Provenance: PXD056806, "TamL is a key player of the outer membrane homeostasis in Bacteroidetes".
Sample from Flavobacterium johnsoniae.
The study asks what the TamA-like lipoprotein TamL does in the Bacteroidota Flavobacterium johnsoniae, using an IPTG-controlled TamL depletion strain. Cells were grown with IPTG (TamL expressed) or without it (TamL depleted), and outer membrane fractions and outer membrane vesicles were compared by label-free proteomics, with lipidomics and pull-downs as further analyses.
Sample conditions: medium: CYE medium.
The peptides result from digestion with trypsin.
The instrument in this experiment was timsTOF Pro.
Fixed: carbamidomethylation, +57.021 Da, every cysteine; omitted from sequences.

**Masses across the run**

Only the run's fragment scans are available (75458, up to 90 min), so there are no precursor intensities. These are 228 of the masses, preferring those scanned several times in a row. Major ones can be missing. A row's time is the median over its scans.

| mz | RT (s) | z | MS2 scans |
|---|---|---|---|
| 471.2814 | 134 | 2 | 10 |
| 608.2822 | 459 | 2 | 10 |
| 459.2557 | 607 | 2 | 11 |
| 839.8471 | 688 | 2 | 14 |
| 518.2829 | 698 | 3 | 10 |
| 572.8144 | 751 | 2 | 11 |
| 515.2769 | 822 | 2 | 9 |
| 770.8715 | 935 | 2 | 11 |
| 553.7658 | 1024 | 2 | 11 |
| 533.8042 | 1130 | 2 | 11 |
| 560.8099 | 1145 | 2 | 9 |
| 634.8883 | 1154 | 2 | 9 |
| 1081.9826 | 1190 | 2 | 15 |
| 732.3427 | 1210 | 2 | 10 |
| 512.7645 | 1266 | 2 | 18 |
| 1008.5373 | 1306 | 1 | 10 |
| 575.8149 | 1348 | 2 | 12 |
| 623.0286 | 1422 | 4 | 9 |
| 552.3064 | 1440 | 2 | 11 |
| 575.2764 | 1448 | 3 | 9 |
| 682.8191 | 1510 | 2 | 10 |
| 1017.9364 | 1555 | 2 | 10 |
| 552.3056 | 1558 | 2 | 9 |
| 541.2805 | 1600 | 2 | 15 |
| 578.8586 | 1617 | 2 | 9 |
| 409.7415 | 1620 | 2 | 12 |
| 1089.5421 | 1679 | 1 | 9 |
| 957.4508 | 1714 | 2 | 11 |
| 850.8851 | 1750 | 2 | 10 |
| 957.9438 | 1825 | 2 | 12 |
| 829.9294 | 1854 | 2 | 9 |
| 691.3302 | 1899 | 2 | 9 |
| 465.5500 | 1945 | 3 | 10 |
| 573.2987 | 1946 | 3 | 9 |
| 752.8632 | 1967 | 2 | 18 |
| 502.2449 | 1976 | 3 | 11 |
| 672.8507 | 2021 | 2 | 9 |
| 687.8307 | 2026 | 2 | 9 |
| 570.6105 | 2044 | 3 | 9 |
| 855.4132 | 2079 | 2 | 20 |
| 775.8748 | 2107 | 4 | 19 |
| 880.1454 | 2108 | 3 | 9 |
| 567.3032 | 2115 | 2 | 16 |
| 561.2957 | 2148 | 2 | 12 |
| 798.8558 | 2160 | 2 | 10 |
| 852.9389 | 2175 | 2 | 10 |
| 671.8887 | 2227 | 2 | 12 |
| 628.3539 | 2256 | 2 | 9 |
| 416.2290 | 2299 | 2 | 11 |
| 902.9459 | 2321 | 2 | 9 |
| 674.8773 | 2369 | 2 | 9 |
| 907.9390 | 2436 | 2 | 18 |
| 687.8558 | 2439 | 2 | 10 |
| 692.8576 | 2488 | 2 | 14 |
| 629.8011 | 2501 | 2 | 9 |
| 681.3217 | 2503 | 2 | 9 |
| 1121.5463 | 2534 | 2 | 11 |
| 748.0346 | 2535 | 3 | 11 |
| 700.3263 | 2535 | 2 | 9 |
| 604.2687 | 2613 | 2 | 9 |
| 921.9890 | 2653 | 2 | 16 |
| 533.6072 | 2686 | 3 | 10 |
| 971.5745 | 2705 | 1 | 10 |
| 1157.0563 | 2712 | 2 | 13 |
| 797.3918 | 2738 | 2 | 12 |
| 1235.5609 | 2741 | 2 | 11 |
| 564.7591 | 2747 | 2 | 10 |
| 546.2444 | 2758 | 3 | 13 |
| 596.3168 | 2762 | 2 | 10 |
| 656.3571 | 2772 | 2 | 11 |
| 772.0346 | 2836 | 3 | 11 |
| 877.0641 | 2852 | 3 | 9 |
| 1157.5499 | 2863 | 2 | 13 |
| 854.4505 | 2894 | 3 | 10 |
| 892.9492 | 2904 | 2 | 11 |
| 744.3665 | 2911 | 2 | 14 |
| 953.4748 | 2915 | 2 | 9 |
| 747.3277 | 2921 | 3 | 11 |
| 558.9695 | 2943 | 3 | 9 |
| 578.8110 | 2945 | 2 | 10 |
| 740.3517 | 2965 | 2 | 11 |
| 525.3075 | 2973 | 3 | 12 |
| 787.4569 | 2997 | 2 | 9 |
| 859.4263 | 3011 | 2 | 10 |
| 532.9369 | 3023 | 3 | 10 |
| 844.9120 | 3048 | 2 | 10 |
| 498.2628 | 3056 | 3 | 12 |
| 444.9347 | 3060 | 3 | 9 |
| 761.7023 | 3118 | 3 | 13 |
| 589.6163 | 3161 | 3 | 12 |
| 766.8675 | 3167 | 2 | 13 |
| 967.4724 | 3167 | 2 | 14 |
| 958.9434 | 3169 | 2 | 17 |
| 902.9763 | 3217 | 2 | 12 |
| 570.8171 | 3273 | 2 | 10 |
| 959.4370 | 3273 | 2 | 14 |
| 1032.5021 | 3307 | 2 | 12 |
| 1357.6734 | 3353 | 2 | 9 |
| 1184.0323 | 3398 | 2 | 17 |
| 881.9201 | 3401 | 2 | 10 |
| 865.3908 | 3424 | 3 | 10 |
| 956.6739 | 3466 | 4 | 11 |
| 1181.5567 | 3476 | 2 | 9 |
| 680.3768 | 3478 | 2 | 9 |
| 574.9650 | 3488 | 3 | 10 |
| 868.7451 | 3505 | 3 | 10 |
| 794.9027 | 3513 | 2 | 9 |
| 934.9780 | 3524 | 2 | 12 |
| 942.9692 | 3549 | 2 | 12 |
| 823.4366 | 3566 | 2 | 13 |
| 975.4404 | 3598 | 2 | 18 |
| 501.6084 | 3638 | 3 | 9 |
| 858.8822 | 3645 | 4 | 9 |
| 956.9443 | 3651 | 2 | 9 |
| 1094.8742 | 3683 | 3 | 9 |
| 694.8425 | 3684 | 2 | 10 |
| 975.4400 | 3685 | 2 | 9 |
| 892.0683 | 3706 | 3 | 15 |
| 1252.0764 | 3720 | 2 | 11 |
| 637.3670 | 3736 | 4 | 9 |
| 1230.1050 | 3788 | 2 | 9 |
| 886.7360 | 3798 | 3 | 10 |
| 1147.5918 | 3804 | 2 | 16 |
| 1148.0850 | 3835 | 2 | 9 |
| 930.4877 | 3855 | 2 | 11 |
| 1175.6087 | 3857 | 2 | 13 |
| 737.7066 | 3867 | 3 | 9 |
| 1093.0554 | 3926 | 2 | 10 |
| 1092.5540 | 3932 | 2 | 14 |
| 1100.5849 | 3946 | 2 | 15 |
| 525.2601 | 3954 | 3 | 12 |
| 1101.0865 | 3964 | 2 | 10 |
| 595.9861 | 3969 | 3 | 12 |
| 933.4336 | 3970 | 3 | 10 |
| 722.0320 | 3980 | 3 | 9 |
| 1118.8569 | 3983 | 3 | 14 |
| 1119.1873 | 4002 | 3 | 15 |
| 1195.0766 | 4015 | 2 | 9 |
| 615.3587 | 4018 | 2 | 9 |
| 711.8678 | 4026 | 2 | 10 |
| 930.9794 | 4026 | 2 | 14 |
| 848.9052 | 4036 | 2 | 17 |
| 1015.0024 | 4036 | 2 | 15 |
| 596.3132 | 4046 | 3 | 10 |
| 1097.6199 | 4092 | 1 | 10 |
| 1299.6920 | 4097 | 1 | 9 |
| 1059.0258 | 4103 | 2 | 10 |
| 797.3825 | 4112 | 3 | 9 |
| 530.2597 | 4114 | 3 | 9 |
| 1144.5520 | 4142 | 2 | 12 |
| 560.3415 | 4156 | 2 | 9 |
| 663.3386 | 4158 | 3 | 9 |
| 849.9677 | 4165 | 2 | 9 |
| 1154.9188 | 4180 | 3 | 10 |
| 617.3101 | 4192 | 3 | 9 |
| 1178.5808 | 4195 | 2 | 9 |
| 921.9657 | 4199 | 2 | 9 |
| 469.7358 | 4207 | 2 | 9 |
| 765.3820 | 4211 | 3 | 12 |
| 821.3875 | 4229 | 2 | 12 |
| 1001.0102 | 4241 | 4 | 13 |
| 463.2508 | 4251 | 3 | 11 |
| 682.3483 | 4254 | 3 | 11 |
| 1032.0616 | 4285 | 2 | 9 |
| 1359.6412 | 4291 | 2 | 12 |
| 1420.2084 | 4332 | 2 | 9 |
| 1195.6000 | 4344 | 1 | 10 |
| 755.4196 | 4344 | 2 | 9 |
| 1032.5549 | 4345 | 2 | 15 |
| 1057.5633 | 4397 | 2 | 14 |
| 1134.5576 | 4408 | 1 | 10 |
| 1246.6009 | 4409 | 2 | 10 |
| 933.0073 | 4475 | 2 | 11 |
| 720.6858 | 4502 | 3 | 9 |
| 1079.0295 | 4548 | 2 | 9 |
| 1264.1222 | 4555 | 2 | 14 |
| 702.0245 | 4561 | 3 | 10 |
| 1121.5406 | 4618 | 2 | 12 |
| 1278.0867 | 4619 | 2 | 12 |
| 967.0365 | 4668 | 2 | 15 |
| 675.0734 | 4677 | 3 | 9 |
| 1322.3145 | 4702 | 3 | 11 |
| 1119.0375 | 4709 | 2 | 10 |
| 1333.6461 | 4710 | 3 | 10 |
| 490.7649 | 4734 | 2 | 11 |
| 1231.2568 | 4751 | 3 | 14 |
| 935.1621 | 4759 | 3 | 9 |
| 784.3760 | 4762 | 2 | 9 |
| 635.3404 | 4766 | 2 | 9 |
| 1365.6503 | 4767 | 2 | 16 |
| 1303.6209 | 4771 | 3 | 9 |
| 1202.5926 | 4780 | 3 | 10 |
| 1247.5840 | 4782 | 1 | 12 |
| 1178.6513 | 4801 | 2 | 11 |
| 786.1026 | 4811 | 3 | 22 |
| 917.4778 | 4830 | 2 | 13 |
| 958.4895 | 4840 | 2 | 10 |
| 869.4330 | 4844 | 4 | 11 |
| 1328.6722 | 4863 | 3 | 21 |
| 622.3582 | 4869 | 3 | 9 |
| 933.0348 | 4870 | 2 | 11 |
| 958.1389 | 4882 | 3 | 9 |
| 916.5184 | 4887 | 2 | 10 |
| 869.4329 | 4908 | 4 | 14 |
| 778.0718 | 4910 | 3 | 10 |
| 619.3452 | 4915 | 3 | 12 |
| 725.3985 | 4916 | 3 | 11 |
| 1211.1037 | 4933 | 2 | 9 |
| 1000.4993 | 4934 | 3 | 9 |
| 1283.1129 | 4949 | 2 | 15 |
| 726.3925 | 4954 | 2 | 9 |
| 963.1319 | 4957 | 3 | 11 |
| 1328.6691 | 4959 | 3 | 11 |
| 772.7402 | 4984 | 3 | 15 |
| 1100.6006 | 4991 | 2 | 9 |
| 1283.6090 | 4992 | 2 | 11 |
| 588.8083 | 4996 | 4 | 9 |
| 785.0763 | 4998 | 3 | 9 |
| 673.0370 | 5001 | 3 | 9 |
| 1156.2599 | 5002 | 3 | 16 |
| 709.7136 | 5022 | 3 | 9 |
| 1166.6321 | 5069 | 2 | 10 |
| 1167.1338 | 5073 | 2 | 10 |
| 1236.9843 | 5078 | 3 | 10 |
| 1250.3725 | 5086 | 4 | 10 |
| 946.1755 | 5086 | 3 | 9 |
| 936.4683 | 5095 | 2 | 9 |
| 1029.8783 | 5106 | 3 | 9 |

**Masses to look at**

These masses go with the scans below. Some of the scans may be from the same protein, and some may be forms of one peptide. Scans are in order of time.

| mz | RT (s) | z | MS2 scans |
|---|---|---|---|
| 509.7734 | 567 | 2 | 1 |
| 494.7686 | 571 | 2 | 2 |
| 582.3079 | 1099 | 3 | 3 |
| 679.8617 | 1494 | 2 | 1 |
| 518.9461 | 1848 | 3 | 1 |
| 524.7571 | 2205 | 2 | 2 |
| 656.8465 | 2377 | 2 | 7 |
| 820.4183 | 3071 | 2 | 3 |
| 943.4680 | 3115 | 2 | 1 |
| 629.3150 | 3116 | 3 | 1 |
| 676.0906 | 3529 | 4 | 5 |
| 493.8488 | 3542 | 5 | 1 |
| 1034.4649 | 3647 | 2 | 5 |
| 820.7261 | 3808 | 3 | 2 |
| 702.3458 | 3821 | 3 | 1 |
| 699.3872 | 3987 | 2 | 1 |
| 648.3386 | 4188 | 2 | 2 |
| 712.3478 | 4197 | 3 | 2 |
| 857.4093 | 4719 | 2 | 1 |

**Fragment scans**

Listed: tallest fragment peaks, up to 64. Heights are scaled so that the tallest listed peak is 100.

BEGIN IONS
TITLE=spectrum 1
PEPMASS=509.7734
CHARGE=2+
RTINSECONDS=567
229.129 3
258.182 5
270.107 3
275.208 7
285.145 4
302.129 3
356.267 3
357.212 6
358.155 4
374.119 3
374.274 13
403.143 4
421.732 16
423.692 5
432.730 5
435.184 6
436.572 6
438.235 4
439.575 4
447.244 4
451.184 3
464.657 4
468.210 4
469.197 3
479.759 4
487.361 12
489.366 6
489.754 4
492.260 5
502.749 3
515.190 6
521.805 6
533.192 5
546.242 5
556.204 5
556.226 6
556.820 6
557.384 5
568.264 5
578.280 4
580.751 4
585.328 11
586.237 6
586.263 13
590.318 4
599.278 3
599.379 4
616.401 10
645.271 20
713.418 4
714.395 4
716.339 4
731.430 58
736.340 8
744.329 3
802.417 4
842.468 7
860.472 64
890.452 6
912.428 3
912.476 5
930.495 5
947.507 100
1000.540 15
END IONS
Potential peptides:
- ASEDEIVKK, firm, 99%
Protein: 4Fe-4S ferredoxin, iron-sulfur binding domain protein (Fjoh_2539, A5FGW2)
Peak labels:
- 258.182: y2-NH3
- 270.107: b3-H2O
- 275.208: y2
- 356.267: y3-H2O
- 357.212: y6-H2O 2+
- 374.119: int(EDE)
- 374.274: y3
- 403.143: b4
- 421.732: y7-H2O 2+
- 487.361: y4
- 599.379: y5-NH3
- 616.401: y5
- 645.271: b6
- 713.418: y6-H2O
- 714.395: y6-NH3
- 731.430: y6
- 744.329: b7
- 842.468: y7-H2O
- 860.472: y7
- 947.507: y8

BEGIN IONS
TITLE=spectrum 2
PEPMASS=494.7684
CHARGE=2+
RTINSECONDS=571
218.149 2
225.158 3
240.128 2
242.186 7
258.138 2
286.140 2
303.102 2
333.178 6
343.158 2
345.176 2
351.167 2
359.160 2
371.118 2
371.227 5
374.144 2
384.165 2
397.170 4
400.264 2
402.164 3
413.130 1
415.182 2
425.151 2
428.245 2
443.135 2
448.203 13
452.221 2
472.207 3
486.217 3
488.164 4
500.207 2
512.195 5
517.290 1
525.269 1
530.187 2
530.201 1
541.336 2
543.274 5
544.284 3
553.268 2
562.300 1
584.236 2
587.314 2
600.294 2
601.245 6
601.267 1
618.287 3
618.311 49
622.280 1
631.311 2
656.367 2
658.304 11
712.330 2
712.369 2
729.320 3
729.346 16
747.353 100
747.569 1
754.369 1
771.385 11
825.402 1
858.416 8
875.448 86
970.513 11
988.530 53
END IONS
Potential peptides:
- IKEGIDDAK, firm, 99%
Protein: Gas vesicle protein (Fjoh_1010, A5FL77)
Peak labels:
- 218.149: y2
- 225.158: b2-NH3
- 242.186: b2
- 286.140: int(GID)
- 333.178: y3
- 371.227: b3
- 415.182: int(EGID)
- 428.245: b4
- 448.203: y4
- 541.336: b5
- 543.274: y5-H2O
- 600.294: y6-H2O
- 618.311: y6
- 656.367: b6
- 729.346: y7-H2O
- 747.353: y7
- 754.369: b7-NH3
- 771.385: b7
- 825.402: b8-NH3
- 858.416: y8-NH3
- 875.448: y8
- 988.530: precursor

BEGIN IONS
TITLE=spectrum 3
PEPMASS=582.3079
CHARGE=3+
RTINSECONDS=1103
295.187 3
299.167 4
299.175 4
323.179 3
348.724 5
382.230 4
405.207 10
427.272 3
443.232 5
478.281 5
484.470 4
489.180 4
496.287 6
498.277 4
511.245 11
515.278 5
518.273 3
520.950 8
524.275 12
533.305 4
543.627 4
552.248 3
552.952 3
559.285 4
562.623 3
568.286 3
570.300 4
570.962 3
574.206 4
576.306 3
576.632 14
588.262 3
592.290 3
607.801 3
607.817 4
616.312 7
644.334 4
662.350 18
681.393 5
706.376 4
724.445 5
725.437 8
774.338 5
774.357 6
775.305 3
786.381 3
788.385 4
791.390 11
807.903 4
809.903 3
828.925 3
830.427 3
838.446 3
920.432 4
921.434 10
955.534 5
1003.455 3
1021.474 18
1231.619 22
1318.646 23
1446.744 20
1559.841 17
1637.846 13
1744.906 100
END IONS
Potential peptides:
- ANLKSPLTEEEKNSGK, firm, 99%
Protein: Quinol:cytochrome c oxidoreductase monoheme cytochrome subunit (SAMN05444388_101277, A0A1M6RCA4)
Peak labels:
- 299.175: b3
- 405.207: y4
- 427.272: b4
- 489.180: int(TEEE)
- 496.287: b5-H2O
- 511.245: y9 2+
- 533.305: y5
- 576.306: precursor-H2O 3+
- 576.632: precursor-NH3 3+
- 607.801: y11-NH3 2+
- 616.312: y11 2+
- 644.334: y6-H2O
- 662.350: y6
- 724.445: b7
- 774.357: y7-NH3
- 791.390: y7
- 828.925: y15-NH3 2+
- 920.432: y8
- 1003.455: y9-H2O
- 1021.474: y9
- 1231.619: y11
- 1318.646: y12
- 1446.744: y13
- 1559.841: y14
- 1744.906: precursor

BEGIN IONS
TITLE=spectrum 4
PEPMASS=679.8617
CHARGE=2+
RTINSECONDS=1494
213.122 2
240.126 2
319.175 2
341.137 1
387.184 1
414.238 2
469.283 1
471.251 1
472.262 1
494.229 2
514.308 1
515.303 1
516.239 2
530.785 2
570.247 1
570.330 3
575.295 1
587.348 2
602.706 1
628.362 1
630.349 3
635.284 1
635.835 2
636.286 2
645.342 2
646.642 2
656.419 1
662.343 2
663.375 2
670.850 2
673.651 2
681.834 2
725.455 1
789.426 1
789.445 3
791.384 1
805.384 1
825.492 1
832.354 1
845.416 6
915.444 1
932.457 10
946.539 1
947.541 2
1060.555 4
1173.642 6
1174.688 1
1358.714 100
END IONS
Compared with scan 3, this peptide measures about 386.19 Da lighter. Moved by the same mass: scan 3's y9 to 635.284 (y5 here), y11 to 845.416 (y7 here), y12 to 932.457 (y8 here), y13 to 1060.555 (y9 here), y14 to 1173.642 (y10 here).
Potential peptides:
- ANLKSPLTEEEK, firm, 99%
Protein: Quinol:cytochrome c oxidoreductase monoheme cytochrome subunit (SAMN05444388_101277, A0A1M6RCA4)
Peak labels:
- 387.184: y3-H2O
- 514.308: b5
- 516.239: y4-H2O
- 530.785: y9 2+
- 635.284: y5
- 635.835: y11-NH3 2+
- 670.850: precursor-H2O 2+
- 825.492: b8
- 845.416: y7
- 915.444: y8-NH3
- 932.457: y8
- 1060.555: y9
- 1173.642: y10
- 1358.714: precursor

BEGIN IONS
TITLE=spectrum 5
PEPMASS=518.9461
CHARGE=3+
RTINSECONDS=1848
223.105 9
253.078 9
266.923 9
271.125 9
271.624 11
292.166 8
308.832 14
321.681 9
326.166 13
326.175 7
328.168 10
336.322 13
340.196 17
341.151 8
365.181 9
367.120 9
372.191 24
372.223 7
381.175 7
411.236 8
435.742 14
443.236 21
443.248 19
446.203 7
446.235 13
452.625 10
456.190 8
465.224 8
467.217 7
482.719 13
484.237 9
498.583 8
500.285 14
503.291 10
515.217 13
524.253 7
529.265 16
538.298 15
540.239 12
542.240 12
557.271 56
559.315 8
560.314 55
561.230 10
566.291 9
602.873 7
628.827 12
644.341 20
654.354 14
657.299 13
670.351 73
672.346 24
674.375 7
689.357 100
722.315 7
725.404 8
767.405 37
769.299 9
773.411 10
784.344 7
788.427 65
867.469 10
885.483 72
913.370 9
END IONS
Potential peptides:
- GGKEGQLPVEGTINR, firm, 99%
Protein: Quinol:cytochrome c oxidoreductase monoheme cytochrome subunit (SAMN05444388_101277, A0A1M6RCA4)
Peak labels:
- 372.191: b4
- 443.248: y8 2+
- 484.237: int(PVEGT)
- 503.291: y4
- 540.239: b6-NH3
- 557.271: b6
- 560.314: y5
- 670.351: b7
- 689.357: y6
- 767.405: b8
- 788.427: y7
- 867.469: y8-H2O
- 885.483: y8

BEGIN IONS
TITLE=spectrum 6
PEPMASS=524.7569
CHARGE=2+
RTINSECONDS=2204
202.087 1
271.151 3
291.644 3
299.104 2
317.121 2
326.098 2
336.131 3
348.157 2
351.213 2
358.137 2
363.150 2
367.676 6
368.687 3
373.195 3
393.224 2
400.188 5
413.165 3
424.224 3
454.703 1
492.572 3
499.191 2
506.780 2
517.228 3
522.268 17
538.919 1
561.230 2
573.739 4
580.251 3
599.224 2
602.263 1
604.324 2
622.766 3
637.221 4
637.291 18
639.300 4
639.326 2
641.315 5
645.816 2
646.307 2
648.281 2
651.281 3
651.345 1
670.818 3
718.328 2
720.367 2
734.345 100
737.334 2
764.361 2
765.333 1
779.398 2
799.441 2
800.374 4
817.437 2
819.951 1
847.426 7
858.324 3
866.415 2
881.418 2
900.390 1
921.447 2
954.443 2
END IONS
Potential peptides:
- SNLPDEAFR, firm, 99%
Protein: 4Fe-4S ferredoxin, iron-sulfur binding domain protein (Fjoh_2539, A5FGW2)
Peak labels:
- 348.157: int(EAF)
- 367.676: y6 2+
- 393.224: y3
- 413.165: int(PDEA)
- 424.224: y7 2+
- 522.268: y4
- 637.291: y5
- 734.345: y6
- 847.426: y7

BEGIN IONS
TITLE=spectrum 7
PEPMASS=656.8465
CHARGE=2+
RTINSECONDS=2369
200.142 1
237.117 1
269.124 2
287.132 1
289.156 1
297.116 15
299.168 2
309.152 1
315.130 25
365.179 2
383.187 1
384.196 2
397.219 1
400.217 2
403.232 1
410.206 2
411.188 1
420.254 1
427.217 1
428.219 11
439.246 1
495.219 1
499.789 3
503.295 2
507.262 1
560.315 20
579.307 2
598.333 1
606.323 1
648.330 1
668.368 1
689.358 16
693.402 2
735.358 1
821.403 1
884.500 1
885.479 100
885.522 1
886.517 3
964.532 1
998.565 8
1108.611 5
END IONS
Compared with scan 5, this peptide measures about 242.14 Da lighter. The peaks in common include scan 5's y4, y5, y6 and y8. Shifted by that mass: scan 5's b6 to 315.130 (b3 here), b7 to 428.219 (b4 here).
Potential peptides:
- EGQLPVEGTINR, firm, 99%
Protein: Quinol:cytochrome c oxidoreductase monoheme cytochrome subunit (SAMN05444388_101277, A0A1M6RCA4)
Peak labels:
- 287.132: a3
- 297.116: b3-H2O
- 315.130: b3
- 400.217: a4
- 410.206: b4-H2O
- 411.188: b4-NH3
- 428.219: b4
- 499.789: y9 2+
- 503.295: y4
- 507.262: b5-H2O
- 560.315: y5
- 606.323: b6-H2O
- 648.330: precursor-NH3 2+
- 689.358: y6
- 885.479: y8
- 998.565: y9
- 1108.611: y10-H2O

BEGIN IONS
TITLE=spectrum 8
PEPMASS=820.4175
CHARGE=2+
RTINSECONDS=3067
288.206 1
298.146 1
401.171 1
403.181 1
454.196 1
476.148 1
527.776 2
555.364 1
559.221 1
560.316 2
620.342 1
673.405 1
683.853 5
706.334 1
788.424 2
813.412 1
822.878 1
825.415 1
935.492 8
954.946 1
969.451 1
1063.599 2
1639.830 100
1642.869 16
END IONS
Potential peptides:
- SSVESSKFDLANSLR, good, 90%
Protein: Cytosol non-specific dipeptidase (Fjoh_2400, A5FH86)
Peak labels:
- 288.206: y2
- 403.181: b4
- 560.316: y5
- 673.405: y6
- 683.853: y12 2+
- 788.424: y7
- 935.492: y8
- 1063.599: y9
- 1639.830: precursor

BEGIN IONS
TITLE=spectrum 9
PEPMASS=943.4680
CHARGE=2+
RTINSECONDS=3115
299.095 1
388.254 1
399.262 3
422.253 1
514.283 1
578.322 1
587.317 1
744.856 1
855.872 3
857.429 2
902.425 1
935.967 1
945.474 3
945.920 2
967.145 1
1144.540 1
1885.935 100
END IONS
Potential peptides:
- ATIINDSEGKDYGTVFR, tentative, 60%
- something else, tentative, 40%
Protein: Hypothetical lipoprotein (Fjoh_0971, A5FLB3), if the peptide is right
Peak labels:
- 399.262: b4
- 857.429: y7
- 1144.540: b11
- 1885.935: precursor

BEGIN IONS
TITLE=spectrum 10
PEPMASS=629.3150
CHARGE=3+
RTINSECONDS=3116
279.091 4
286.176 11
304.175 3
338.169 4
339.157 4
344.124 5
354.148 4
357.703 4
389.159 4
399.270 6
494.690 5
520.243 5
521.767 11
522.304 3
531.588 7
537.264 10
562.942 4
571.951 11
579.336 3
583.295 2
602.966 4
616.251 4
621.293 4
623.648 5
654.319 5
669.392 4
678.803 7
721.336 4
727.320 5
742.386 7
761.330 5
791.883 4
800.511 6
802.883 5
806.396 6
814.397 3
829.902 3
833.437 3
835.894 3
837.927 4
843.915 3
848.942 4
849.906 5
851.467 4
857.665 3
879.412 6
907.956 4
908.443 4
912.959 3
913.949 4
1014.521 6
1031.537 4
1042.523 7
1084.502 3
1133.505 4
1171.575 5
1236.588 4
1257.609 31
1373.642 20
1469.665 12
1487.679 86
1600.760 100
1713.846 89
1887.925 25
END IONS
Potential peptides:
- ATIINDSEGKDYGTVFR, firm, 99%
Protein: Hypothetical lipoprotein (Fjoh_0971, A5FLB3)
Peak labels:
- 286.176: b3
- 304.175: y2-H2O
- 521.767: y9 2+
- 522.304: y4
- 571.951: y15 3+
- 579.336: y5
- 621.293: y11-NH3 2+
- 623.648: precursor-NH3 3+
- 654.319: b12 2+
- 678.803: y12-NH3 2+
- 742.386: y6
- 791.883: y14-H2O 2+
- 907.956: y16 2+
- 1042.523: y9
- 1171.575: y10
- 1373.642: y12
- 1469.665: y13-H2O
- 1487.679: y13
- 1600.760: y14
- 1713.846: y15

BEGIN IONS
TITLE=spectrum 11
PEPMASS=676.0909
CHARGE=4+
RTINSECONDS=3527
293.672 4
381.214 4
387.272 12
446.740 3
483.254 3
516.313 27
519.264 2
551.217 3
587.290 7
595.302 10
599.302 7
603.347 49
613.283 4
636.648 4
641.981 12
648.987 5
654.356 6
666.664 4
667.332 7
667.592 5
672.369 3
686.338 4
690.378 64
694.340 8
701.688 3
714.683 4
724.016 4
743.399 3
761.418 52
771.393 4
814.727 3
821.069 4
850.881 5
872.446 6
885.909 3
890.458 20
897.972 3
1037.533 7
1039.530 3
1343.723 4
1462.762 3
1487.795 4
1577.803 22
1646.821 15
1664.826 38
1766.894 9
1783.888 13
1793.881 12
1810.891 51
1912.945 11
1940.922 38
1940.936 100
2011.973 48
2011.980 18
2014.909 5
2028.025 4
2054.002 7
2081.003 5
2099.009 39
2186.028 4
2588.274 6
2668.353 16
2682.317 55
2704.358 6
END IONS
Potential peptides:
- IKEGIDDAKHNLQDSFEASSEVLR, good, 90%
Protein: Gas vesicle protein (Fjoh_1010, A5FL77)
Peak labels:
- 381.214: y7 2+
- 387.272: y3
- 516.313: y4
- 519.264: y9 2+
- 603.347: y5
- 672.369: y6-H2O
- 690.378: y6
- 743.399: y7-H2O
- 761.418: y7
- 771.393: b7
- 872.446: y8-H2O
- 890.458: y8
- 1037.533: y9
- 1462.762: b13
- 1577.803: b14
- 1646.821: b15-H2O
- 1664.826: b15
- 1793.881: b16-H2O
- 1912.945: y17-H2O
- 1940.936: b17
- 2011.973: b18
- 2081.003: b19-H2O
- 2099.009: b19
- 2186.028: b20
- 2588.274: y23

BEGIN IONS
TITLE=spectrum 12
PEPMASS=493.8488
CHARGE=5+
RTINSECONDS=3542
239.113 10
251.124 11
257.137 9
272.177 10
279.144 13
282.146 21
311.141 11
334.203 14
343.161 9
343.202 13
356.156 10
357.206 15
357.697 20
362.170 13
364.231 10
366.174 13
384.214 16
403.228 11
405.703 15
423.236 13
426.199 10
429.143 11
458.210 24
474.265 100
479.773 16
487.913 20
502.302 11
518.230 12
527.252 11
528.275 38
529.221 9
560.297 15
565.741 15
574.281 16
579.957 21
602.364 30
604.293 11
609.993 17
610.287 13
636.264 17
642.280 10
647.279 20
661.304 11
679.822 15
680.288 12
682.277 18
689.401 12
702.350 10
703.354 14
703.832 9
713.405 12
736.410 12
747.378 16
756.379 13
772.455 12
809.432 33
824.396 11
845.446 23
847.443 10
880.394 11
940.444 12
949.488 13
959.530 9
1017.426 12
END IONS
Potential peptides:
- TMKDYNDIHFELIDQKGEIR, good, 90%
Protein: 4Fe-4S ferredoxin, iron-sulfur binding domain protein (Fjoh_2539, A5FGW2)
Peak labels:
- 311.141: b5-H2O 2+
- 343.161: int(NDI)
- 357.206: y6-NH3 2+
- 458.210: b4-H2O
- 474.265: y4
- 479.773: y8 2+
- 602.364: y5
- 702.350: y17 3+
- 713.405: y6-NH3
- 845.446: y7

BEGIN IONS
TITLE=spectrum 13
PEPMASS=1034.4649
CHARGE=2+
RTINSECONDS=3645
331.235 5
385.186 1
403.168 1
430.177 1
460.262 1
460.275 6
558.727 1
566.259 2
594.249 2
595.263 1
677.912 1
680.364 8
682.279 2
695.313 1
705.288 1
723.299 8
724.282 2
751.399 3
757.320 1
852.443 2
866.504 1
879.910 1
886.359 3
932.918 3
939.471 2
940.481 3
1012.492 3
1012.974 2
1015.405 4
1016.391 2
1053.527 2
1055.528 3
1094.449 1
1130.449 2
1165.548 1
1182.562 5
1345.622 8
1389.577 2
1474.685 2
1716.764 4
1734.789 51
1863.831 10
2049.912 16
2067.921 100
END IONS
Potential peptides:
- GFEPYEYENSTAGYELAK, firm, 99%
Protein: Quinol:cytochrome c oxidoreductase monoheme cytochrome subunit (SAMN05444388_101277, A0A1M6RCA4)
Peak labels:
- 331.235: y3
- 460.275: y4
- 566.259: a5
- 594.249: b5
- 680.364: y6
- 705.288: b6-H2O
- 723.299: b6
- 751.399: y7
- 852.443: y8
- 886.359: b7
- 939.471: y9
- 1015.405: b8
- 1053.527: y10
- 1165.548: y11-NH3
- 1182.562: y11
- 1345.622: y12
- 1474.685: y13
- 1716.764: y15-H2O
- 1734.789: y15
- 1863.831: y16
- 2067.921: precursor

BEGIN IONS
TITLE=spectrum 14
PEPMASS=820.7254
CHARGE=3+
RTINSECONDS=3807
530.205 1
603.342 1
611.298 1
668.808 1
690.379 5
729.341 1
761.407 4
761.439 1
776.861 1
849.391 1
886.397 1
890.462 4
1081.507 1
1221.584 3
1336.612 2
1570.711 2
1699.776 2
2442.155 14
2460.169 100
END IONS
Against scan 11, this peptide measures about 241.18 Da lighter. Shared peaks include scan 11's y5, y6, y7 and y8. Moved by the same mass: that scan's b7 to 530.205 (b5 here), b13 to 1221.584 (b11 here), b14 to 1336.612 (b12 here), b17 to 1699.776 (b15 here).
Potential peptides:
- EGIDDAKHNLQDSFEASSEVLR, good, 90%
Protein: Gas vesicle protein (Fjoh_1010, A5FL77)
Peak labels:
- 530.205: b5
- 603.342: y5
- 611.298: b11 2+
- 668.808: b12 2+
- 690.379: y6
- 729.341: b7
- 761.407: y7
- 776.861: b14-H2O 2+
- 890.462: y8
- 1221.584: b11
- 1336.612: b12
- 1570.711: b14
- 1699.776: b15
- 2460.169: precursor

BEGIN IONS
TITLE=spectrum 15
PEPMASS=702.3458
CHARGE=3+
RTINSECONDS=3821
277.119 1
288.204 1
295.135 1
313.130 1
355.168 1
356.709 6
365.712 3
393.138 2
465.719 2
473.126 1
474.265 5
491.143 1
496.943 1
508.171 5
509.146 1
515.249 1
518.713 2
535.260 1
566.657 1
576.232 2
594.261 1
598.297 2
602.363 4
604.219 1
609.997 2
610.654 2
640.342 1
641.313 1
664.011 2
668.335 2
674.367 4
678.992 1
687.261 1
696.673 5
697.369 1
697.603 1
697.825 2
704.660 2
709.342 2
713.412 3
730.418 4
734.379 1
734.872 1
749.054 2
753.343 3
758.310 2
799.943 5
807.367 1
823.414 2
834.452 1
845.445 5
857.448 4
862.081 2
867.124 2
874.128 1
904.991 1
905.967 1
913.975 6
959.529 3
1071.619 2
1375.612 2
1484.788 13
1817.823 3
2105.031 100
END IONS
Compared with scan 12, this peptide measures about 360.19 Da lighter. Shared peaks include that scan's y4, y5 and y7.
Potential peptides:
- DYNDIHFELIDQKGEIR, firm, 99%
Protein: 4Fe-4S ferredoxin, iron-sulfur binding domain protein (Fjoh_2539, A5FGW2)
Peak labels:
- 288.204: y2
- 356.709: y6-H2O 2+
- 365.712: y6 2+
- 393.138: b3
- 474.265: y4
- 491.143: b4-NH3
- 508.171: b4
- 602.363: y5
- 604.219: b5-NH3
- 674.367: y11 2+
- 696.673: precursor-NH3 3+
- 730.418: y6
- 734.379: y12-NH3 2+
- 758.310: b6
- 845.445: y7
- 913.975: y15 2+
- 1071.619: y9
- 1375.612: b11
- 1484.788: y12
- 1817.823: b15
- 2105.031: precursor

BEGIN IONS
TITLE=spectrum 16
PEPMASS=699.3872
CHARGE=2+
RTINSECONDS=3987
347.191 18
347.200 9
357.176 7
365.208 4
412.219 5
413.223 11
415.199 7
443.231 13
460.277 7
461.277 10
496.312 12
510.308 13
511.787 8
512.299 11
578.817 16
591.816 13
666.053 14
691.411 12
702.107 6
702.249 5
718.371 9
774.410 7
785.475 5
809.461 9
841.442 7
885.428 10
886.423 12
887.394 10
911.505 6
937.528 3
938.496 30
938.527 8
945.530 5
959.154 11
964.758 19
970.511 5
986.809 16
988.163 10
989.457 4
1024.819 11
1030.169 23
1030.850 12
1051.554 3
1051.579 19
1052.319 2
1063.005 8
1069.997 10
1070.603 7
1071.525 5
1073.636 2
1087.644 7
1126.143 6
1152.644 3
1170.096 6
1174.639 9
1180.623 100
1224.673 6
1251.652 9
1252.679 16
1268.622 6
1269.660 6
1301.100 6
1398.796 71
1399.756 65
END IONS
Potential peptides:
- [Gln->pyro-Glu]-QISVIREEIEAK, firm, 99%
Protein: Hypothetical lipoprotein (Fjoh_0971, A5FLB3)
Peak labels:
- 347.191: y3
- 460.277: y4
- 578.817: y10-NH3 2+
- 718.371: y6
- 809.461: b7
- 938.496: b8
- 970.511: y8-NH3
- 1051.579: b9
- 1180.623: b10
- 1251.652: b11

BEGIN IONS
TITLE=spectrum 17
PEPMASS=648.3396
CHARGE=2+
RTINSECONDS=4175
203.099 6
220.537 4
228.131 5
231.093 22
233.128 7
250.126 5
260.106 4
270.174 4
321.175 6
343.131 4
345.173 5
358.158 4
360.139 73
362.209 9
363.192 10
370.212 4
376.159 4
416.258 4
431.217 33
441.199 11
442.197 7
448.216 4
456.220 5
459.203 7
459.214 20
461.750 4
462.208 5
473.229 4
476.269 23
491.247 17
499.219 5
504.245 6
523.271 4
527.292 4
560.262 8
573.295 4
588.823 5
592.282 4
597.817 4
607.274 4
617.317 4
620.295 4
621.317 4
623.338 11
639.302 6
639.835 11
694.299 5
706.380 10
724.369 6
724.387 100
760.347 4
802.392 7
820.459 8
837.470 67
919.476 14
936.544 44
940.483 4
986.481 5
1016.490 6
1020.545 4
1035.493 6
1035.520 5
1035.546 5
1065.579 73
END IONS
Potential peptides:
- TEEVITFLESK, firm, 99%
Protein: Gas vesicle protein (Fjoh_1010, A5FL77)
Peak labels:
- 203.099: a2
- 345.173: y3-H2O
- 358.158: int(EEV)
- 360.139: b3
- 362.209: int(ITF)
- 363.192: y3
- 441.199: b4-H2O
- 459.214: b4
- 476.269: y4
- 491.247: int(TFLE)
- 597.817: y10 2+
- 623.338: y5
- 639.835: precursor-NH3 2+
- 706.380: y6-H2O
- 724.387: y6
- 802.392: b7-H2O
- 837.470: y7
- 936.544: y8
- 1065.579: y9

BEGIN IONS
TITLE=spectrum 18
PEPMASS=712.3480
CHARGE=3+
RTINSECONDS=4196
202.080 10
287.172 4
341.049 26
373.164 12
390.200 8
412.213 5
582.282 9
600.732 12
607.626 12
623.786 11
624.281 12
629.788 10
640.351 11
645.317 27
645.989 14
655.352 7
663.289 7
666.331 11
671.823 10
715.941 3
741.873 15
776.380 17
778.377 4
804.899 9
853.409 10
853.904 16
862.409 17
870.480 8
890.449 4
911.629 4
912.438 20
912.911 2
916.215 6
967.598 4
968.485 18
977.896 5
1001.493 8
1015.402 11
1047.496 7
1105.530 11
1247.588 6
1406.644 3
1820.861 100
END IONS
Potential peptides:
- SNLPDEAFRDTIGTIDEGGK, good, 90%
Protein: 4Fe-4S ferredoxin, iron-sulfur binding domain protein (Fjoh_2539, A5FGW2)
Peak labels:
- 202.080: b2
- 287.172: a3
- 390.200: y4
- 412.213: b4
- 607.626: y17 3+
- 623.786: b11 2+
- 645.317: y18 3+
- 671.823: b12-NH3 2+
- 776.380: y8
- 804.899: y15 2+
- 853.409: y16-H2O 2+
- 853.904: y16-NH3 2+
- 862.409: y16 2+
- 1105.530: y11
- 1820.861: y17

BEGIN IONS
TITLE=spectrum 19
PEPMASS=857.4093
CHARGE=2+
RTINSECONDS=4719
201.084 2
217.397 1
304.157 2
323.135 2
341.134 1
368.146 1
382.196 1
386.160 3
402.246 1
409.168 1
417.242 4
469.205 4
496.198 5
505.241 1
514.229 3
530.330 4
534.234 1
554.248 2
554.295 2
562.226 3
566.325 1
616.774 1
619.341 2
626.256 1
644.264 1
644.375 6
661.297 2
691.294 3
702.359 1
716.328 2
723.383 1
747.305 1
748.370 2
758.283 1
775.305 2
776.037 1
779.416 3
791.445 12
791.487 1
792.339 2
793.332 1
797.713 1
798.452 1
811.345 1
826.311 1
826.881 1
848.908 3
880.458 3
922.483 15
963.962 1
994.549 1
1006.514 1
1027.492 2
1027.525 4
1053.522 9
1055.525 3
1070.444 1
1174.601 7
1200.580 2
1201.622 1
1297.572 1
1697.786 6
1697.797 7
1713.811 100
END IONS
Potential peptides:
- VN[Deamidated]GNQFMMFNIIER, good, 85%
- VNGN[Deamidated]QFMMFNIIER, speculative, 10%
Protein: 4Fe-4S ferredoxin, iron-sulfur binding domain protein (Fjoh_2539, A5FGW2)
Peak labels (top candidate):
- 304.157: y2
- 386.160: b4
- 417.242: y3
- 514.229: b5
- 530.330: y4
- 644.264: b6-NH3
- 644.375: y5
- 661.297: b6
- 775.305: b7-NH3
- 791.445: y6
- 792.339: b7
- 848.908: precursor-NH3 2+
- 922.483: y7
- 1053.522: y8
- 1070.444: b9
- 1200.580: y9
- 1297.572: b11
- 1713.811: precursor

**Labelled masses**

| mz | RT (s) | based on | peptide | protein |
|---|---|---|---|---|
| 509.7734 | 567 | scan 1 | ASEDEIVKK | 4Fe-4S ferredoxin, iron-sulfur binding domain protein (A5FGW2) |
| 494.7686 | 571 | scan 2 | IKEGIDDAK | Gas vesicle protein (A5FL77) |
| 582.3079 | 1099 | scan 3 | ANLKSPLTEEEKNSGK | Quinol:cytochrome c oxidoreductase monoheme cytochrome subunit (A0A1M6RCA4) |
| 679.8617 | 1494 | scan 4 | ANLKSPLTEEEK | Quinol:cytochrome c oxidoreductase monoheme cytochrome subunit (A0A1M6RCA4) |
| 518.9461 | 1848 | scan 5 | GGKEGQLPVEGTINR | Quinol:cytochrome c oxidoreductase monoheme cytochrome subunit (A0A1M6RCA4) |
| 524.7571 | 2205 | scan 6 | SNLPDEAFR | 4Fe-4S ferredoxin, iron-sulfur binding domain protein (A5FGW2) |
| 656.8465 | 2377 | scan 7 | EGQLPVEGTINR | Quinol:cytochrome c oxidoreductase monoheme cytochrome subunit (A0A1M6RCA4) |
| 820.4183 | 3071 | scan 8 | SSVESSKFDLANSLR | Cytosol non-specific dipeptidase (A5FH86) |
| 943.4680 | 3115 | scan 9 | ATIINDSEGKDYGTVFR (uncertain) | Hypothetical lipoprotein (A5FLB3), if the peptide is right |
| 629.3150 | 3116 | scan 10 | ATIINDSEGKDYGTVFR | Hypothetical lipoprotein (A5FLB3) |
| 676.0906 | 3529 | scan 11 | IKEGIDDAKHNLQDSFEASSEVLR | Gas vesicle protein (A5FL77) |
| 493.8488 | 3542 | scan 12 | TMKDYNDIHFELIDQKGEIR | 4Fe-4S ferredoxin, iron-sulfur binding domain protein (A5FGW2) |
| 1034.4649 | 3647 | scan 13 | GFEPYEYENSTAGYELAK | Quinol:cytochrome c oxidoreductase monoheme cytochrome subunit (A0A1M6RCA4) |
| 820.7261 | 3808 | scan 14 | EGIDDAKHNLQDSFEASSEVLR | Gas vesicle protein (A5FL77) |
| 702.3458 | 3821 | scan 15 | DYNDIHFELIDQKGEIR | 4Fe-4S ferredoxin, iron-sulfur binding domain protein (A5FGW2) |
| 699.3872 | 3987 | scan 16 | [Gln->pyro-Glu]-QISVIREEIEAK | Hypothetical lipoprotein (A5FLB3) |
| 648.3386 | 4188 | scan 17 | TEEVITFLESK | Gas vesicle protein (A5FL77) |
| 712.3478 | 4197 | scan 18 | SNLPDEAFRDTIGTIDEGGK | 4Fe-4S ferredoxin, iron-sulfur binding domain protein (A5FGW2) |
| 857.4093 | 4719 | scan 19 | VN[Deamidated]GNQFMMFNIIER (site uncertain) | 4Fe-4S ferredoxin, iron-sulfur binding domain protein (A5FGW2) |

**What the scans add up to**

- Scans 1, 6, 12, 15, 18 and 19: 6 peptides of 4Fe-4S ferredoxin, iron-sulfur binding domain protein (Fjoh_2539, A5FGW2). These scans cover residues 2-21, 57-70, 321-329 and 393-412 of its 472 residues.
- Scans 2, 11, 14 and 17: 4 peptides of Gas vesicle protein (Fjoh_1010, A5FL77). These scans cover residues 37-60 and 85-95 of its 108 residues.
- Scans 3, 4, 5, 7 and 13: 5 peptides of Quinol:cytochrome c oxidoreductase monoheme cytochrome subunit (SAMN05444388_101277, A0A1M6RCA4). These scans cover residues 51-99 of its 181 residues.
- Scans 10 and 16: 2 peptides of Hypothetical lipoprotein (Fjoh_0971, A5FLB3). These scans cover residues 96-112 and 187-198 of its 282 residues. Scan 9 may belong here too.